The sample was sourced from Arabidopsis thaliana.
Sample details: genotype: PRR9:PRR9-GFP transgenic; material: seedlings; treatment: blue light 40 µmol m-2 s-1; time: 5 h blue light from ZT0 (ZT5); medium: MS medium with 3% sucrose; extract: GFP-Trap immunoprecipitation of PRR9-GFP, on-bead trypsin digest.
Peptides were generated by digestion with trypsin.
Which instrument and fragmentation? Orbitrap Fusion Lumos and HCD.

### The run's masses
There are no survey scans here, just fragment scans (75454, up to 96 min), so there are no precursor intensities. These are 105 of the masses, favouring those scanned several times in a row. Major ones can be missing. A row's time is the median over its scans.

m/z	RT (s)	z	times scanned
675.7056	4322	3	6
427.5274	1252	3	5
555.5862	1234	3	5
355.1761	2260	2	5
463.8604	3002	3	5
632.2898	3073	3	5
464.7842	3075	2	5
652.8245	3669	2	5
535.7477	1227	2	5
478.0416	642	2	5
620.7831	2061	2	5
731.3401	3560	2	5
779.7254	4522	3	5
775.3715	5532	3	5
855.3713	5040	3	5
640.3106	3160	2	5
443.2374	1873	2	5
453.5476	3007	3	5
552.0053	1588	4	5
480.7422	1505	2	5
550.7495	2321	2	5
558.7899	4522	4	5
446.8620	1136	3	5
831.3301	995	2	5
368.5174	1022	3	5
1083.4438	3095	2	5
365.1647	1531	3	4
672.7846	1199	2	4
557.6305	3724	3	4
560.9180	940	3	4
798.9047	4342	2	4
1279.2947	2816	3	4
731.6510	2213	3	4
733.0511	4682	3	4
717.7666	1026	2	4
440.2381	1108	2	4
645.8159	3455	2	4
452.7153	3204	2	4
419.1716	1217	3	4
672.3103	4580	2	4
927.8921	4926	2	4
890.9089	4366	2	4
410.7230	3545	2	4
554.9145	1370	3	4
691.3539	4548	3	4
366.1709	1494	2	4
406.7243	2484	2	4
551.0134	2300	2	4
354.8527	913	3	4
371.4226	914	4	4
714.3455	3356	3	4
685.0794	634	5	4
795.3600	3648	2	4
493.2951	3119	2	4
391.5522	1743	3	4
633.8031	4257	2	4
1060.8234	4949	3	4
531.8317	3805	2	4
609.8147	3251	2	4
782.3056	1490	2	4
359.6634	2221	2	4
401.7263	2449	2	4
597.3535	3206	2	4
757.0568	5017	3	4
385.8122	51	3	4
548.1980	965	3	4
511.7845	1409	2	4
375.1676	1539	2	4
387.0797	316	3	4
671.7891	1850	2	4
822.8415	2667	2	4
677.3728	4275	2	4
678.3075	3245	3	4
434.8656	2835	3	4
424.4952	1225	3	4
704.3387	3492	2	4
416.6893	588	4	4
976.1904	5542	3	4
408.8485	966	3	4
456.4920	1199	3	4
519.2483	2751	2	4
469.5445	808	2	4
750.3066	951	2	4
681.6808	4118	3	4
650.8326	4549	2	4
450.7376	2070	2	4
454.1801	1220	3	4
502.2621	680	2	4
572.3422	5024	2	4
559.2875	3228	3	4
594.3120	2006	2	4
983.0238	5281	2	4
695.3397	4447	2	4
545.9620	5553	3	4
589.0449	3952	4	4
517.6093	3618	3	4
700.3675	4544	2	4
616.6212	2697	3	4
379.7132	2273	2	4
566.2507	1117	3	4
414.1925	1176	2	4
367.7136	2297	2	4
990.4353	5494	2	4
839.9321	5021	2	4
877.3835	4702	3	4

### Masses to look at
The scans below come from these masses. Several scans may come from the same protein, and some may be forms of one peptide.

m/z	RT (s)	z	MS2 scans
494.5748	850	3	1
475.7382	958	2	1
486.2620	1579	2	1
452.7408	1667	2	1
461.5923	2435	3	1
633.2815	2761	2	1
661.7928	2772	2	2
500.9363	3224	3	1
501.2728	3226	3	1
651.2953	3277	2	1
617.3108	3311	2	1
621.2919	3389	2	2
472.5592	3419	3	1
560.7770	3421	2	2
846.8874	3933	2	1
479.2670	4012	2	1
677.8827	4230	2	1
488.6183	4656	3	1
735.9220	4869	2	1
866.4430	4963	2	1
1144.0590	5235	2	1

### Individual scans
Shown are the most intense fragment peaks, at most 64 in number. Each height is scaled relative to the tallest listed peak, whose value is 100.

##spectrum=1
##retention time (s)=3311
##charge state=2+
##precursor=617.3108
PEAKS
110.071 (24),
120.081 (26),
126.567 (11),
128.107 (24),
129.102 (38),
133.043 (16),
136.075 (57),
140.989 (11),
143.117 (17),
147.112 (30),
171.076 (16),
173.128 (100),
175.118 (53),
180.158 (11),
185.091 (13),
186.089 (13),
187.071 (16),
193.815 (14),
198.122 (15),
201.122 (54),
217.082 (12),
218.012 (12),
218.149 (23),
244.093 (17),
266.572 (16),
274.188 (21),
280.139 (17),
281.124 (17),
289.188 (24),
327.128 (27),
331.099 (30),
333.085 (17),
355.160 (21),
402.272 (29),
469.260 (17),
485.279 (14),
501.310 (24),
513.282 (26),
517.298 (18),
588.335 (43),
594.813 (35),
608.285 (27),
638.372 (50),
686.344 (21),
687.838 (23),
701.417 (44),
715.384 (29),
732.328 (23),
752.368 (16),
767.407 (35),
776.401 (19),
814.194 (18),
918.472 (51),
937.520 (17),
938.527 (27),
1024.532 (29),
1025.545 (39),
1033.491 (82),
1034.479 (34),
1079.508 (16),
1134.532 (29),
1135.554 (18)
Likeliest peptide: VTDGC(+57.02)LADIAAK (firm)
Marked peaks:
m/z 147.112: y1
m/z 218.149: y2
m/z 289.188: y3
m/z 402.272: y4
m/z 517.298: y5
m/z 588.335: y6
m/z 701.417: y7
m/z 918.472: y9
m/z 1033.491: y10
m/z 1134.532: y11
m/z 201.122: b2
m/z 129.102: y1-H2O
m/z 355.160: b4-H2O
m/z 173.128: a2
m/z 333.085: internal DGC(+57.02)
m/z 133.043: immonium C(cam)

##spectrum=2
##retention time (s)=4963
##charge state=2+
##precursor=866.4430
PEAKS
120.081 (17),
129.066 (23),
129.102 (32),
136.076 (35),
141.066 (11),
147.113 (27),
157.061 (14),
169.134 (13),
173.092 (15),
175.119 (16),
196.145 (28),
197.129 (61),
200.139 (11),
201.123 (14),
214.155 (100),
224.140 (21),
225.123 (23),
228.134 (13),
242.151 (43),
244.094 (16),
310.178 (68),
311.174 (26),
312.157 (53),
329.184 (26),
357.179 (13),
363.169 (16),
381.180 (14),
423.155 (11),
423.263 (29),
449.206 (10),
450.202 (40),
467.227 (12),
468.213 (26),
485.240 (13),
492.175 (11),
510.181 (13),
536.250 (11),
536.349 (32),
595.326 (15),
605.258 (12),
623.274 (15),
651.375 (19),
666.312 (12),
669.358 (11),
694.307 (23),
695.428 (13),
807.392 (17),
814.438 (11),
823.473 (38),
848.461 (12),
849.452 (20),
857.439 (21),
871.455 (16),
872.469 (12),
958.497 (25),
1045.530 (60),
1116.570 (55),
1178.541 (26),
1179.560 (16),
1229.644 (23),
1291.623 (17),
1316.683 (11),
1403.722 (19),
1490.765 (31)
Likeliest peptide: QLSSSLASSGYDLIYK (firm)
Marked peaks:
m/z 147.113: y1
m/z 310.178: y2
m/z 423.263: y3
m/z 536.349: y4
m/z 651.375: y5
m/z 814.438: y6
m/z 871.455: y7
m/z 958.497: y8
m/z 1045.530: y9
m/z 1116.570: y10
m/z 1229.644: y11
m/z 1316.683: y12
m/z 1403.722: y13
m/z 1490.765: y14
m/z 242.151: b2
m/z 329.184: b3
m/z 129.102: y1-H2O
m/z 224.140: b2-H2O
m/z 225.123: b2-NH3
m/z 311.174: b3-H2O
m/z 312.157: b3-NH3
m/z 485.240: b5-H2O
m/z 669.358: b7-H2O
m/z 1178.541: b12-H2O
m/z 1291.623: b13-H2O
m/z 214.155: a2
m/z 857.439: precursor-H2O++
m/z 201.123: internal LS
m/z 423.155: internal SGYD
m/z 449.206: internal GYDL
m/z 136.076: immonium Y

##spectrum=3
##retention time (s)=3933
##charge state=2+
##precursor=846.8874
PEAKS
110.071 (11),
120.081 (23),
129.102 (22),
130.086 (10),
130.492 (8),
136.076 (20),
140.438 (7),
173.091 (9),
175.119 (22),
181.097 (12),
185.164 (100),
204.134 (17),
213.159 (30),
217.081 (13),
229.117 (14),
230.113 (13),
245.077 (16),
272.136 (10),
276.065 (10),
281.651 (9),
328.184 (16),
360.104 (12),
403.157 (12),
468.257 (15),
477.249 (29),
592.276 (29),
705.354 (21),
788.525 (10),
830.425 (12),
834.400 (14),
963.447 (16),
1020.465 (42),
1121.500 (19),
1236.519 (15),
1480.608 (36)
Likeliest peptide: VIDEDTGEELDC(+57.02)LGK (firm)
Marked peaks:
m/z 204.134: y2
m/z 477.249: y4
m/z 592.276: y5
m/z 705.354: y6
m/z 834.400: y7
m/z 963.447: y8
m/z 1020.465: y9
m/z 1121.500: y10
m/z 1236.519: y11
m/z 1480.608: y13
m/z 213.159: b2
m/z 328.184: b3
m/z 129.102: y1-H2O
m/z 130.086: y1-NH3
m/z 185.164: a2
m/z 217.081: internal DT
m/z 229.117: internal ID
m/z 245.077: internal DE
m/z 276.065: internal DC(+57.02)
m/z 360.104: internal DED

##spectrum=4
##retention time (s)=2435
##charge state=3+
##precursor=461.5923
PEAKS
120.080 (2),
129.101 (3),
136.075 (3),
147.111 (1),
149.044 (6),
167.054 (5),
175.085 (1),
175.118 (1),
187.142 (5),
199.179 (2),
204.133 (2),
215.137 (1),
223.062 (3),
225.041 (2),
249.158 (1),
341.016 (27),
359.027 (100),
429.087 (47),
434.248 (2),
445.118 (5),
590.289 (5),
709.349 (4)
Likeliest peptide: LLTESSHAGAVIGK (tentative)
Marked peaks:
m/z 147.111: y1
m/z 204.133: y2
m/z 129.101: y1-H2O
m/z 199.179: a2

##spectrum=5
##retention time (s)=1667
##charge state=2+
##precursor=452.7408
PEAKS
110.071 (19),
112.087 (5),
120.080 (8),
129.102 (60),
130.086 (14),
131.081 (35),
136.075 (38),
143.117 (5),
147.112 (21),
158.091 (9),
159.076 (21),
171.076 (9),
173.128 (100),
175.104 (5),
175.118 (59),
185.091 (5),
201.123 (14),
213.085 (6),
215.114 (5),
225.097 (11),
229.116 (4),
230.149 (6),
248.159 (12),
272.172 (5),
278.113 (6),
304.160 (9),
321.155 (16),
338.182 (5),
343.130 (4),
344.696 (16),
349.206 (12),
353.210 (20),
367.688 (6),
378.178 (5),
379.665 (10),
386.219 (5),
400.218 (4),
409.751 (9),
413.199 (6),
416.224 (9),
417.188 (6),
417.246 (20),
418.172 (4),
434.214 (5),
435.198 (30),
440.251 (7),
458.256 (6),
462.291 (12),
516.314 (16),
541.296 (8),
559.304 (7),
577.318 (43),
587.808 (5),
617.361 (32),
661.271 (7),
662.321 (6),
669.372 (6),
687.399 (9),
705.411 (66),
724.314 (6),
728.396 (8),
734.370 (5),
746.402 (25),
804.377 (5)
Likeliest peptide: SAETVIER (firm)
Marked peaks:
m/z 175.118: y1
m/z 304.160: y2
m/z 417.246: y3
m/z 516.314: y4
m/z 617.361: y5
m/z 746.402: y6
m/z 159.076: b2
m/z 158.091: y1-NH3
m/z 400.218: y3-NH3
m/z 728.396: y6-H2O
m/z 131.081: a2
m/z 112.087: immonium R-NH3
Another precursor seems to contribute: SLKDLTTK (2+), giving y1 147.112, b2 201.123, y2 248.159, y3 349.206, y4 462.291, y5 577.318, y6 705.411

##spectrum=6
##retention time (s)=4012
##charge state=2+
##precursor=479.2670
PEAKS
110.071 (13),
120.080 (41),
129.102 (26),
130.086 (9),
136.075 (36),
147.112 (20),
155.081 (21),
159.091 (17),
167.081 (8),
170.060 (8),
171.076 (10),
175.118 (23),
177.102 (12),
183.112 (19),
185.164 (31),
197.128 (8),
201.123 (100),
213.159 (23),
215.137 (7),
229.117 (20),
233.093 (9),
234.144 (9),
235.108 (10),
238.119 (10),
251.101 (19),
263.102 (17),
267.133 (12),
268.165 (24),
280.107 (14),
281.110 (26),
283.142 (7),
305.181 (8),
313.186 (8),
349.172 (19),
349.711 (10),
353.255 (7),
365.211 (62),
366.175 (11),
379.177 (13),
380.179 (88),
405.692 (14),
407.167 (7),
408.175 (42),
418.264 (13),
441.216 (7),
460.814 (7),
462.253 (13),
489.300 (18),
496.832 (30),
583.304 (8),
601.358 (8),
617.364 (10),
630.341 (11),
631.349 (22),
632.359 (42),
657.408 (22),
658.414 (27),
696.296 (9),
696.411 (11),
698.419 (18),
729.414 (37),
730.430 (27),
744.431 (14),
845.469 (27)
Likeliest peptide: DLPGLISDK (firm)
Marked peaks:
m/z 147.112: y1
m/z 349.172: y3
m/z 462.253: y4
m/z 632.359: y6
m/z 729.414: y7
m/z 365.211: y7++
m/z 229.117: b2
m/z 129.102: y1-H2O
m/z 130.086: y1-NH3
m/z 201.123: a2
m/z 268.165: internal LPG
m/z 583.304: internal PGLISD
Another precursor seems to contribute: IDLQALASK (2+), giving y2 234.144, y3 305.181, y4 418.264, y5 489.300, y6 617.364, y8 845.469

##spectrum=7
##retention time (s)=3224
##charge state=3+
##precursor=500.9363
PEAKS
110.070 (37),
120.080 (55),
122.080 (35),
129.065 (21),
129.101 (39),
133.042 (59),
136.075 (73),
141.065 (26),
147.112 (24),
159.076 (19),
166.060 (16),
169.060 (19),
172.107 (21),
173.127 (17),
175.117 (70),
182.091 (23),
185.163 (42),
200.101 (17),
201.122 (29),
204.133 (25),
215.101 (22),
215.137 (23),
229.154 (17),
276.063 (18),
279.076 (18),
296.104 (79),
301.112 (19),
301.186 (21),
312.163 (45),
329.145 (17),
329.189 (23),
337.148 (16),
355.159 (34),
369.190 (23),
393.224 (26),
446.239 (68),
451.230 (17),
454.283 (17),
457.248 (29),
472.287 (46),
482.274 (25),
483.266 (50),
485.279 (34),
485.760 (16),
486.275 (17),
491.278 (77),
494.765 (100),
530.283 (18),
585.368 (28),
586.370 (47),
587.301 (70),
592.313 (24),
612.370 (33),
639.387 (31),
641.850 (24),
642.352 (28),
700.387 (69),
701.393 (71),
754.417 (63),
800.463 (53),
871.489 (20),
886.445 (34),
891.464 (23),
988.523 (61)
Likeliest peptide: ANDVIPHDTLHLR (firm)
Marked peaks:
m/z 175.117: y1
m/z 639.387: y5
m/z 754.417: y6
m/z 891.464: y7
m/z 446.239: y7++
m/z 988.523: y8
m/z 494.765: y8++
m/z 301.112: b3
m/z 485.760: y8-H2O++
m/z 169.060: b2-NH3
m/z 329.145: internal NDV
m/z 110.070: immonium H
Another precursor seems to contribute: C(+57.02)YEC(+57.02)GELGHFAR (3+), giving y3 393.224, y5 587.301, y6 700.387, y8 886.445

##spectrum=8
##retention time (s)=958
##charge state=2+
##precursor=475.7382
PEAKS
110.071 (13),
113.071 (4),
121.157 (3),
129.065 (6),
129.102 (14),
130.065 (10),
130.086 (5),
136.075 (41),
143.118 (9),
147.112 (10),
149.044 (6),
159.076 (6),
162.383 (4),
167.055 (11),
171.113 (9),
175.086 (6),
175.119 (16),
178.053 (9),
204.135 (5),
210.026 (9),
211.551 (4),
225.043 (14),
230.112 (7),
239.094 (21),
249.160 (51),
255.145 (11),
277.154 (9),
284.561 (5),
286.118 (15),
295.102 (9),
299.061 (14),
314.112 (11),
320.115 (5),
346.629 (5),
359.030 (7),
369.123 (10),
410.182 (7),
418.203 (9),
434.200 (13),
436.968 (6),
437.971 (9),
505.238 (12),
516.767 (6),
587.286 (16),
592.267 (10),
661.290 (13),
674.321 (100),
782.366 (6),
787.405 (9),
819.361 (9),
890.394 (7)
Likeliest peptide: YISGGNSPR (firm)
Marked peaks:
m/z 175.119: y1
m/z 587.286: y6
m/z 674.321: y7
m/z 787.405: y8
m/z 277.154: b2
m/z 592.267: b6
m/z 255.145: y2-NH3
m/z 661.290: b7-H2O
m/z 249.160: a2
m/z 136.075: immonium Y

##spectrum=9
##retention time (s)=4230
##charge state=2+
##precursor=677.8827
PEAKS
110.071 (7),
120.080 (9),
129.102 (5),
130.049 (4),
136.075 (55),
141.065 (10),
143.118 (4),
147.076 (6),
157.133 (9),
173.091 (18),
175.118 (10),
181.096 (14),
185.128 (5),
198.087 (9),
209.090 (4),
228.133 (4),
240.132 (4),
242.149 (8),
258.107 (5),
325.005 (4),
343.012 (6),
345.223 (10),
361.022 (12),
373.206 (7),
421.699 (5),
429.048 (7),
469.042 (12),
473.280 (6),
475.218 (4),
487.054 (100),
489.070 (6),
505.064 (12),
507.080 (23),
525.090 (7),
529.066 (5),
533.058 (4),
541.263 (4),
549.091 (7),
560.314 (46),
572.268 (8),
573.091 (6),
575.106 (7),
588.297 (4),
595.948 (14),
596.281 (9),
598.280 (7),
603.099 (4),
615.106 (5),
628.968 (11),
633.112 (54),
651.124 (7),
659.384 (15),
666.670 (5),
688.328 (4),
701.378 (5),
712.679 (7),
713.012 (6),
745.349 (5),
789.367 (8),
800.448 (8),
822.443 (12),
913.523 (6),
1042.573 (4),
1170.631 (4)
Likeliest peptide: ALGAEIVLTNPEK (good)
Marked peaks:
m/z 373.206: y3
m/z 588.297: y5
m/z 701.378: y6
m/z 800.448: y7
m/z 913.523: y8
m/z 1042.573: y9
m/z 1170.631: y11
m/z 185.128: b2
m/z 242.149: b3
m/z 129.102: y1-H2O
m/z 157.133: a2

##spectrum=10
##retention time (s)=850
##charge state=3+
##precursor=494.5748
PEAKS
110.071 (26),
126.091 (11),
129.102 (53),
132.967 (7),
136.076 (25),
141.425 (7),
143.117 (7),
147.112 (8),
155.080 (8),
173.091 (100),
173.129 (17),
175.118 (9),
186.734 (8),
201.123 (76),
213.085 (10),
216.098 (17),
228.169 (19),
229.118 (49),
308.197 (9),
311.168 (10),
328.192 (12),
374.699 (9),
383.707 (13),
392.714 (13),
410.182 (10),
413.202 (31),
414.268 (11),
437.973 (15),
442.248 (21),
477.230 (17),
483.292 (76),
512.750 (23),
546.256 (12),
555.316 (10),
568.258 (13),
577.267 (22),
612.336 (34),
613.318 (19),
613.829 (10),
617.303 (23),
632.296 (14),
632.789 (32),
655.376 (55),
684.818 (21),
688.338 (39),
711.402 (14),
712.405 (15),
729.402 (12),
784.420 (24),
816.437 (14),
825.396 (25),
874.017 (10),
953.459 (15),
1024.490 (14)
Likeliest peptide: LSQEAGAHAAQNER (firm)
Marked peaks:
m/z 175.118: y1
m/z 546.256: y4
m/z 617.303: y5
m/z 688.338: y6
m/z 825.396: y7
m/z 413.202: y7++
m/z 953.459: y9
m/z 477.230: y9++
m/z 1024.490: y10
m/z 512.750: y10++
m/z 577.267: y11++
m/z 684.818: y13++
m/z 201.123: b2
m/z 568.258: y11-H2O++
m/z 632.296: y12-H2O++
m/z 632.789: y12-NH3++
m/z 311.168: b3-H2O
m/z 173.129: a2
m/z 110.071: immonium H

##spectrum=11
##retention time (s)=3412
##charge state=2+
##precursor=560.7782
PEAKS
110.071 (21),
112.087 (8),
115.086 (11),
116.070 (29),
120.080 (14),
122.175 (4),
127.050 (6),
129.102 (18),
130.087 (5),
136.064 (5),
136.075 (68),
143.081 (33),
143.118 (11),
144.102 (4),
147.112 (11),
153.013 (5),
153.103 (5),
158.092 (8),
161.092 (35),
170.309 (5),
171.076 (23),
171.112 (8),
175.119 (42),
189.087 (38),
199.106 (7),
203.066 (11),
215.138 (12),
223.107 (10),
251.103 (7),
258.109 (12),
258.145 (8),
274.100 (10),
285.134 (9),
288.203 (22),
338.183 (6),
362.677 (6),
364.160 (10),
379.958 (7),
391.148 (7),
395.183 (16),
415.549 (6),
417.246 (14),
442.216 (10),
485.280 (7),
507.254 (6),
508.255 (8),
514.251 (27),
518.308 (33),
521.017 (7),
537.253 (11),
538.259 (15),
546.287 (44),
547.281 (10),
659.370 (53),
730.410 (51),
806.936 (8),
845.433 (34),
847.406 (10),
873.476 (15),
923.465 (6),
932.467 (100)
Likeliest peptide: STSDALEELR (firm)
Marked peaks:
m/z 175.119: y1
m/z 288.203: y2
m/z 417.246: y3
m/z 546.287: y4
m/z 659.370: y5
m/z 730.410: y6
m/z 845.433: y7
m/z 932.467: y8
m/z 189.087: b2
m/z 391.148: b4
m/z 158.092: y1-NH3
m/z 508.255: y9-H2O++
m/z 171.076: b2-H2O
m/z 258.109: b3-H2O
m/z 161.092: a2
m/z 203.066: internal SD
m/z 112.087: immonium R-NH3

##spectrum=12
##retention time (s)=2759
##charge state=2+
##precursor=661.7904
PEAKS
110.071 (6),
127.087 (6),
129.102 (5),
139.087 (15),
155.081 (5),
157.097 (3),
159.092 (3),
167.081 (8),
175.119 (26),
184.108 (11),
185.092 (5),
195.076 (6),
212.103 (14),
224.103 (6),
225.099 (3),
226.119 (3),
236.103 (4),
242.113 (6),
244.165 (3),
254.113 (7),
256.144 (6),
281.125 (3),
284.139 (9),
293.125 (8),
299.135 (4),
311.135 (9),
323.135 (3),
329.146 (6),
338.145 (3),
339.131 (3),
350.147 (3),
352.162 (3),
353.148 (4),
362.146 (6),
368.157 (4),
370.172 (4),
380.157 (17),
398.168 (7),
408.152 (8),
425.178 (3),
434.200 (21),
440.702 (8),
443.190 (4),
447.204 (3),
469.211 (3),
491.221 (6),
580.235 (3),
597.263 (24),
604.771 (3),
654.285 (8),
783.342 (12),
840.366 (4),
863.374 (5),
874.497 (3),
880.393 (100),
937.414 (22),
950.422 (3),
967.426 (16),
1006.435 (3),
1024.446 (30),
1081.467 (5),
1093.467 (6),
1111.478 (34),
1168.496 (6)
Likeliest peptide: (+57.02)-GPSGSPWYGSDR (fair)
Marked peaks:
m/z 175.119: y1
m/z 434.200: y4
m/z 597.263: y5
m/z 783.342: y6
m/z 880.393: y7
m/z 440.702: y7++
m/z 967.426: y8
m/z 1024.446: y9
m/z 1111.478: y10
m/z 604.771: y11++
m/z 212.103: b2
m/z 299.135: b3
m/z 443.190: b5
m/z 580.235: y5-NH3
m/z 863.374: y7-NH3
m/z 1006.435: y9-H2O
m/z 1093.467: y10-H2O
m/z 281.125: b3-H2O
m/z 338.145: b4-H2O
m/z 425.178: b5-H2O
m/z 184.108: a2
m/z 157.097: internal PS-CO
m/z 167.081: internal PS-H2O
m/z 185.092: internal PS
m/z 224.103: internal PSG-H2O
m/z 242.113: internal PSG
m/z 256.144: internal PW-CO
m/z 284.139: internal PW
m/z 329.146: internal PSGS
m/z 447.204: internal PWY
m/z 159.092: immonium W

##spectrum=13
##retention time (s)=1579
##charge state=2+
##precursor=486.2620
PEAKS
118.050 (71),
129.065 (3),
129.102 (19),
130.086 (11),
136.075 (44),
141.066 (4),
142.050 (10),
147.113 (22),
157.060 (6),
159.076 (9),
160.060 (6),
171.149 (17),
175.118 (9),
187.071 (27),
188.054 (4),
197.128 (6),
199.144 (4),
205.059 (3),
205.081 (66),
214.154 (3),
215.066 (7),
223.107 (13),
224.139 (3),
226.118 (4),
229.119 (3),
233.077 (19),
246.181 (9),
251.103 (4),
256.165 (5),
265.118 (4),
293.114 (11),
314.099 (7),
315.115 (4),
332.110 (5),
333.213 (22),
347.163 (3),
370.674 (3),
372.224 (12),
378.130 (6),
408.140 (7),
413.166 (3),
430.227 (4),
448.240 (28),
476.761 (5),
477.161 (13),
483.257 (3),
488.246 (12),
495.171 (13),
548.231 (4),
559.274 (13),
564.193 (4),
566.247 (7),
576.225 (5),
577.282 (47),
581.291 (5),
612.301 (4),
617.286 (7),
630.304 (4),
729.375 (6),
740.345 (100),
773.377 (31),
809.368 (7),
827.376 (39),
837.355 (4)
Likeliest peptide: VVGVEPSER (good)
Marked peaks:
m/z 175.118: y1
m/z 488.246: y4
m/z 617.286: y5
m/z 773.377: y7
m/z 199.144: b2
m/z 256.165: b3
m/z 171.149: a2

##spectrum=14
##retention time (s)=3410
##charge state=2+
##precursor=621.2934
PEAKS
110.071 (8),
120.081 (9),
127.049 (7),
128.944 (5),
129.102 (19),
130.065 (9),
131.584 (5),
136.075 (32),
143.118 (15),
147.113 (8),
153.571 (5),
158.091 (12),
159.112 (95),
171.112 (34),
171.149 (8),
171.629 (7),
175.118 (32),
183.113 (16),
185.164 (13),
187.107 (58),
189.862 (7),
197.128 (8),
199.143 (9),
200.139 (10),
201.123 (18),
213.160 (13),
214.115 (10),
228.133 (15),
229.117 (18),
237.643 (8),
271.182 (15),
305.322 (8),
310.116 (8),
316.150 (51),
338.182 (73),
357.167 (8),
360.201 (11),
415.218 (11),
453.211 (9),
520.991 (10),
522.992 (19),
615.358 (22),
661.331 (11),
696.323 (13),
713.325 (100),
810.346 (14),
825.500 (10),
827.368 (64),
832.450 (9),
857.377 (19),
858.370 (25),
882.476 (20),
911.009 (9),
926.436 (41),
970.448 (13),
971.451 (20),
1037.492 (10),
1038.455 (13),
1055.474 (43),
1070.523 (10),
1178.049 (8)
Likeliest peptide: SVEVNPYDYR (firm)
Marked peaks:
m/z 175.118: y1
m/z 338.182: y2
m/z 453.211: y3
m/z 713.325: y5
m/z 357.167: y5++
m/z 827.368: y6
m/z 926.436: y7
m/z 1055.474: y8
m/z 187.107: b2
m/z 316.150: b3
m/z 415.218: b4
m/z 158.091: y1-NH3
m/z 810.346: y6-NH3
m/z 1038.455: y8-NH3
m/z 159.112: a2
m/z 201.123: internal VE-CO
m/z 229.117: internal VE
m/z 136.075: immonium Y

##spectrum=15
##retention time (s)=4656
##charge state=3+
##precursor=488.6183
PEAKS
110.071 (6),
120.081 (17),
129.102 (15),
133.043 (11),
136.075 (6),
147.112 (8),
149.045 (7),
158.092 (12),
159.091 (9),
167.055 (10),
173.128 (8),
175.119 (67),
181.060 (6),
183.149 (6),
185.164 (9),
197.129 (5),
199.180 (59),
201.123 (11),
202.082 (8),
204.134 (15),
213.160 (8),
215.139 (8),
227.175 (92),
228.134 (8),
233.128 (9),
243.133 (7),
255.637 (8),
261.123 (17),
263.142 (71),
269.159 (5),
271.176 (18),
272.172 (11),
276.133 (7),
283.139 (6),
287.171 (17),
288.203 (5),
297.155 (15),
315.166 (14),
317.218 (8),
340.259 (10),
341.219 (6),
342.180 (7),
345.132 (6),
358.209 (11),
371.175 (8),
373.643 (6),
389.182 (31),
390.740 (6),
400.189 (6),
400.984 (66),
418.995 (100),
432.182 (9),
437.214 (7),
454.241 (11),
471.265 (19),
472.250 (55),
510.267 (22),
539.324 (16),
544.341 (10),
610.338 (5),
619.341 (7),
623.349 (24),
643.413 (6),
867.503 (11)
Likeliest peptide: LLC(+57.02)PLSHVGAVIGK (firm)
Marked peaks:
m/z 147.112: y1
m/z 204.134: y2
m/z 317.218: y3
m/z 544.341: y6
m/z 643.413: y7
m/z 390.740: y8++
m/z 867.503: y9
m/z 539.324: y11++
m/z 619.341: y12++
m/z 227.175: b2
m/z 129.102: y1-H2O
m/z 610.338: y12-H2O++
m/z 199.180: a2
m/z 228.134: internal VGA
m/z 341.219: internal GAVI
m/z 371.175: internal LC(+57.02)P
m/z 110.071: immonium H
m/z 133.043: immonium C(cam)

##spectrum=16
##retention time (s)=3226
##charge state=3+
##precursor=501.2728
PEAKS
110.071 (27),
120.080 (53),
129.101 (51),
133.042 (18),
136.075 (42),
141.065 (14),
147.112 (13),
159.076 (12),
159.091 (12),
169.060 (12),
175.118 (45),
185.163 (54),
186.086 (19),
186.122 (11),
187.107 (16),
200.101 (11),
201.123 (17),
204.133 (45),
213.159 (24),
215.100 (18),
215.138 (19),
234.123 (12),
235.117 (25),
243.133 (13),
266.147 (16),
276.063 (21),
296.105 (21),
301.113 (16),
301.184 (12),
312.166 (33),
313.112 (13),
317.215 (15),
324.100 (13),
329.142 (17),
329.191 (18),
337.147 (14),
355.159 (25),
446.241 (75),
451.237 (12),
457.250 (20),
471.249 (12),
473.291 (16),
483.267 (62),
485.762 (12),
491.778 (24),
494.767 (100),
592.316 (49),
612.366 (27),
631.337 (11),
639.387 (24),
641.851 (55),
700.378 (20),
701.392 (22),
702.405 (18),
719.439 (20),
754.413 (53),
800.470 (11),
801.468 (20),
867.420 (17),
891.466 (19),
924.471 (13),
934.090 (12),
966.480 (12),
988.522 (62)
Likeliest peptide: ANDVIPHDTLHLR picked at isotope +1 (good)
Marked peaks:
m/z 175.118: y1
m/z 639.387: y5
m/z 754.413: y6
m/z 891.466: y7
m/z 446.241: y7++
m/z 988.522: y8
m/z 494.767: y8++
m/z 186.086: b2
m/z 301.113: b3
m/z 485.762: y8-H2O++
m/z 169.060: b2-NH3
m/z 329.142: internal NDV
m/z 110.071: immonium H

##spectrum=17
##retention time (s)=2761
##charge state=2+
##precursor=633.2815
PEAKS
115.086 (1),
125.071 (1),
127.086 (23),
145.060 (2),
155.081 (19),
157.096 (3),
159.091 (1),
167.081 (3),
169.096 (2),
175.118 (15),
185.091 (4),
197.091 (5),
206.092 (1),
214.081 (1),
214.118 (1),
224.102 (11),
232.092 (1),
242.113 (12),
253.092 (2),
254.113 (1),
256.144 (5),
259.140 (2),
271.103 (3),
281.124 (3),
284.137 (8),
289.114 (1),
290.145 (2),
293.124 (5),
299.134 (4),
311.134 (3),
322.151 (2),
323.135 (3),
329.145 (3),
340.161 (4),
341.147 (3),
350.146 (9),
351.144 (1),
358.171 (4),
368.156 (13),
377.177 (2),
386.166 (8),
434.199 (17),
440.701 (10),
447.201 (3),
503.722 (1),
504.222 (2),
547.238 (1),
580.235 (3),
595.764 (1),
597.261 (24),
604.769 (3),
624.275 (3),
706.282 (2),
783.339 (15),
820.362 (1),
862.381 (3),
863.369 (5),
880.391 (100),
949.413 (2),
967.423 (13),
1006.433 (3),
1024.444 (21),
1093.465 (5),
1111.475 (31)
Likeliest peptide: GPSGSPWYGSDR (firm)
Marked peaks:
m/z 175.118: y1
m/z 290.145: y2
m/z 377.177: y3
m/z 434.199: y4
m/z 597.261: y5
m/z 783.339: y6
m/z 880.391: y7
m/z 440.701: y7++
m/z 967.423: y8
m/z 1024.444: y9
m/z 1111.475: y10
m/z 604.769: y11++
m/z 155.081: b2
m/z 242.113: b3
m/z 299.134: b4
m/z 386.166: b5
m/z 580.235: y5-NH3
m/z 862.381: y7-H2O
m/z 863.369: y7-NH3
m/z 949.413: y8-H2O
m/z 1006.433: y9-H2O
m/z 503.722: y9-H2O++
m/z 1093.465: y10-H2O
m/z 547.238: y10-H2O++
m/z 595.764: y11-H2O++
m/z 224.102: b3-H2O
m/z 281.124: b4-H2O
m/z 368.156: b5-H2O
m/z 127.086: a2
m/z 214.118: a3
m/z 358.171: a5
m/z 624.275: precursor-H2O++
m/z 145.060: internal SG
m/z 157.096: internal PS-CO
m/z 167.081: internal PS-H2O
m/z 185.091: internal PS
m/z 214.081: internal SGS-H2O
m/z 232.092: internal SGS
m/z 256.144: internal PW-CO
m/z 284.137: internal PW
m/z 329.145: internal PSGS
m/z 447.201: internal PWY
m/z 504.222: internal PWYG
m/z 706.282: internal PWYGSD
m/z 159.091: immonium W

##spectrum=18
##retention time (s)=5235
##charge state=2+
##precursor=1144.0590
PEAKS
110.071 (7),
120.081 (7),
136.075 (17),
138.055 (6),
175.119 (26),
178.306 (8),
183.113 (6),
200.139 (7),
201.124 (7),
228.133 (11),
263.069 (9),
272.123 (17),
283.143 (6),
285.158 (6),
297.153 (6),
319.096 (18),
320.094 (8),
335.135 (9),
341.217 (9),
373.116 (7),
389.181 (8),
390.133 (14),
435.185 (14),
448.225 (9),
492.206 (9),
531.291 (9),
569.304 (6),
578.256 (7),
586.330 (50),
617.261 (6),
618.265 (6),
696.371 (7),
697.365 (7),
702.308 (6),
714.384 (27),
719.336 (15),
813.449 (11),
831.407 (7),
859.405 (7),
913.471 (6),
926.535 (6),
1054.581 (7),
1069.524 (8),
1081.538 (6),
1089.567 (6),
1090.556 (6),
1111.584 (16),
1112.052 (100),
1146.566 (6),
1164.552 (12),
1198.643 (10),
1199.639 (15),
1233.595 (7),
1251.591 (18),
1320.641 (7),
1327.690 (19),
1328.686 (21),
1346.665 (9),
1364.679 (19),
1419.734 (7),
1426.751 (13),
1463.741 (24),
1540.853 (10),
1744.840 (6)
Likeliest peptide: unknown

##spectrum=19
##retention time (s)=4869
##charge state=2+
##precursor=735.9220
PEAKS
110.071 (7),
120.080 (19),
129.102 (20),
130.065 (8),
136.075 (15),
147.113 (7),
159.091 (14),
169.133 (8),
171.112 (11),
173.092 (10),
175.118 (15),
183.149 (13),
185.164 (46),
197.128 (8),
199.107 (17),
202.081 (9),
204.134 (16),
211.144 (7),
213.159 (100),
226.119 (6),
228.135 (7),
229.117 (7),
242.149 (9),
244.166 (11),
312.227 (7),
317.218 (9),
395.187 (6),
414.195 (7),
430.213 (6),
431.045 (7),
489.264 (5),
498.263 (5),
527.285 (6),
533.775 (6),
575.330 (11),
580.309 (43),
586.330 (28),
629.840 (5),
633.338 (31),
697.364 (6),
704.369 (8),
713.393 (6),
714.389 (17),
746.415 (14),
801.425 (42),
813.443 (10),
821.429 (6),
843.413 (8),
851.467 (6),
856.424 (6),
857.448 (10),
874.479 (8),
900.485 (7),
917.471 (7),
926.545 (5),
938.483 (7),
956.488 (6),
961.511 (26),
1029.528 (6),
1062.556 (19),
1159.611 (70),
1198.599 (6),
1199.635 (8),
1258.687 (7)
Likeliest peptide: LVVPTSQIGC(+57.02)VLGK (firm)
Marked peaks:
m/z 147.113: y1
m/z 204.134: y2
m/z 317.218: y3
m/z 633.338: y6
m/z 746.415: y7
m/z 874.479: y8
m/z 961.511: y9
m/z 1062.556: y10
m/z 1159.611: y11
m/z 580.309: y11++
m/z 1258.687: y12
m/z 629.840: y12++
m/z 213.159: b2
m/z 312.227: b3
m/z 129.102: y1-H2O
m/z 857.448: y8-NH3
m/z 185.164: a2
m/z 169.133: internal VP-CO
m/z 171.112: internal IG
m/z 197.128: internal VP
m/z 199.107: internal PT
m/z 242.149: internal QI
m/z 414.195: internal PTSQ
m/z 430.213: internal IGC(+57.02)V
m/z 527.285: internal PTSQI

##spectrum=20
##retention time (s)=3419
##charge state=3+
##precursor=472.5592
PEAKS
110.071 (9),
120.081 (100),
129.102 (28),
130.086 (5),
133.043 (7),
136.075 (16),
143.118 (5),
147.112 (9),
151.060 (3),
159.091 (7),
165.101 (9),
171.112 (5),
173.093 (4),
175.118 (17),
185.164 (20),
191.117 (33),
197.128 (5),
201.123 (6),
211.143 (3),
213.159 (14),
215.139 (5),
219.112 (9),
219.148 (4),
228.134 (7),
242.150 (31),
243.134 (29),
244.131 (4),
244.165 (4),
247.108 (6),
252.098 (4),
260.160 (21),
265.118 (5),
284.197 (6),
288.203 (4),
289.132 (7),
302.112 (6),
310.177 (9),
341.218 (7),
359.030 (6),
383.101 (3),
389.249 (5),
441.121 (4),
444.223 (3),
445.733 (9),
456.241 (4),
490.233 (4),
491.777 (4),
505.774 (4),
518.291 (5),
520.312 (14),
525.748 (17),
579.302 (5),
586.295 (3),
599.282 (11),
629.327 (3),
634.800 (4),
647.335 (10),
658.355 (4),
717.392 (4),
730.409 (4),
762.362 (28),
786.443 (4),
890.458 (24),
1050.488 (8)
Likeliest peptide: FAFC(+57.02)KDEETLR (firm)
Marked peaks:
m/z 175.118: y1
m/z 288.203: y2
m/z 389.249: y3
m/z 518.291: y4
m/z 647.335: y5
m/z 762.362: y6
m/z 890.458: y7
m/z 445.733: y7++
m/z 1050.488: y8
m/z 525.748: y8++
m/z 599.282: y9++
m/z 634.800: y10++
m/z 219.112: b2
m/z 629.327: y5-H2O
m/z 191.117: a2
m/z 197.128: internal TL-H2O
m/z 215.139: internal TL
m/z 244.131: internal KD
m/z 289.132: internal C(+57.02)K
m/z 120.081: immonium F
m/z 133.043: immonium C(cam)

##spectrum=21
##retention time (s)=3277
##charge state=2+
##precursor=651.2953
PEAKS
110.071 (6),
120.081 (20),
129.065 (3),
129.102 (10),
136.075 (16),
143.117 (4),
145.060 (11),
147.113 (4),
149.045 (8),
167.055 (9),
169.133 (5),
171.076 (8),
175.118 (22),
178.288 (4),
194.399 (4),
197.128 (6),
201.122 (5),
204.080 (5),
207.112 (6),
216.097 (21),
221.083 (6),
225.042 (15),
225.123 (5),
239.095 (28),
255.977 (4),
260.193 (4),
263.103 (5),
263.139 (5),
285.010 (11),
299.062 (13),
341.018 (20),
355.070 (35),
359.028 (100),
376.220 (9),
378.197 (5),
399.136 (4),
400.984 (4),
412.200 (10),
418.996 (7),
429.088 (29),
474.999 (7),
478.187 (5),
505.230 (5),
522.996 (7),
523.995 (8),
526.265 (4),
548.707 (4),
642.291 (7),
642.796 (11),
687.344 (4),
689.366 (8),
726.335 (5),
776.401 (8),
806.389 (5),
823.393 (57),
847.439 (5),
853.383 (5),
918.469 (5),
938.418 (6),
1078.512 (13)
Likeliest peptide: SGAFDPGSGFGSSK picked at isotope +1 (firm)
Marked peaks:
m/z 147.113: y1
m/z 378.197: y4
m/z 726.335: y8
m/z 823.393: y9
m/z 412.200: y9++
m/z 938.418: y10
m/z 145.060: b2
m/z 216.097: b3
m/z 478.187: b5
m/z 129.102: y1-H2O
m/z 120.081: immonium F

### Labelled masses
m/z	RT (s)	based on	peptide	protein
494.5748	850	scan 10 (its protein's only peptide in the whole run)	LSQEAGAHAAQNER	At5g48800 (rests on one peptide)
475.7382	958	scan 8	YISGGNSPR	ATG13A
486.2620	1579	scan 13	VVGVEPSER	CS26
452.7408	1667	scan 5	SAETVIER	ATG13A
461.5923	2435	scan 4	LLTESSHAGAVIGK (uncertain)	HEN4, if the peptide is right
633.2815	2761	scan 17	GPSGSPWYGSDR	LHCB1.1 (or a close relative)
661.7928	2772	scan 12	(+57.02)-GPSGSPWYGSDR (uncertain)	LHCB1.1 (or a close relative), if the peptide is right
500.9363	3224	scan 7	ANDVIPHDTLHLR	HEN4
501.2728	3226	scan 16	ANDVIPHDTLHLR picked at isotope +1	HEN4
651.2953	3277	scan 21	SGAFDPGSGFGSSK picked at isotope +1	HEN4
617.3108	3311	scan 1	VTDGC(+57.02)LADIAAK	CS26
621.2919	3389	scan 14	SVEVNPYDYR	HEN4
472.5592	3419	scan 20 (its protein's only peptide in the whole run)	FAFC(+57.02)KDEETLR	DIS3-like exonuclease 2 (A0A7G2E6X0) (rests on one peptide)
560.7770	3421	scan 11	STSDALEELR	ATG13A
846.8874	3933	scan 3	VIDEDTGEELDC(+57.02)LGK	Uncharacterized protein (A0A5S9XMU9)
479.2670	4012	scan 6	DLPGLISDK	Uncharacterized protein (A0A5S9XMU9)
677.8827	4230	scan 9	ALGAEIVLTNPEK	CS26
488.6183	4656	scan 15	LLC(+57.02)PLSHVGAVIGK	HEN4
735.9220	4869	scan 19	LVVPTSQIGC(+57.02)VLGK	HEN4
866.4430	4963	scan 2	QLSSSLASSGYDLIYK	ATG13A
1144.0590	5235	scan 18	unknown	-

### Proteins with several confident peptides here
- Scans 1, 9 and 13: 3 peptides of S-sulfo-L-cysteine synthase (O-acetyl-L-serine-dependent), chloroplastic (CS26, O22682). These scans cover residues 118-129, 205-217 and 296-304 of its 404 residues.
- Scans 2, 5, 8 and 11: 4 peptides of Autophagy-related protein 13a (ATG13A, Q9SCK0). These scans cover residues 112-119, 170-185, 351-359 and 571-580 of its 603 residues.
- Scans 3 and 6: 2 peptides of Uncharacterized protein (C24_LOCUS16421, A0A5S9XMU9). These scans cover residues 507-515 and 755-769 of its 790 residues.
- Scans 7, 14, 15, 16, 19 and 21: 5 peptides of KH domain-containing protein HEN4 (HEN4, F4KDN0). These scans cover residues 14-27, 51-64, 261-270, 285-297 and 546-559 of its 857 residues. Scan 4 may belong here too.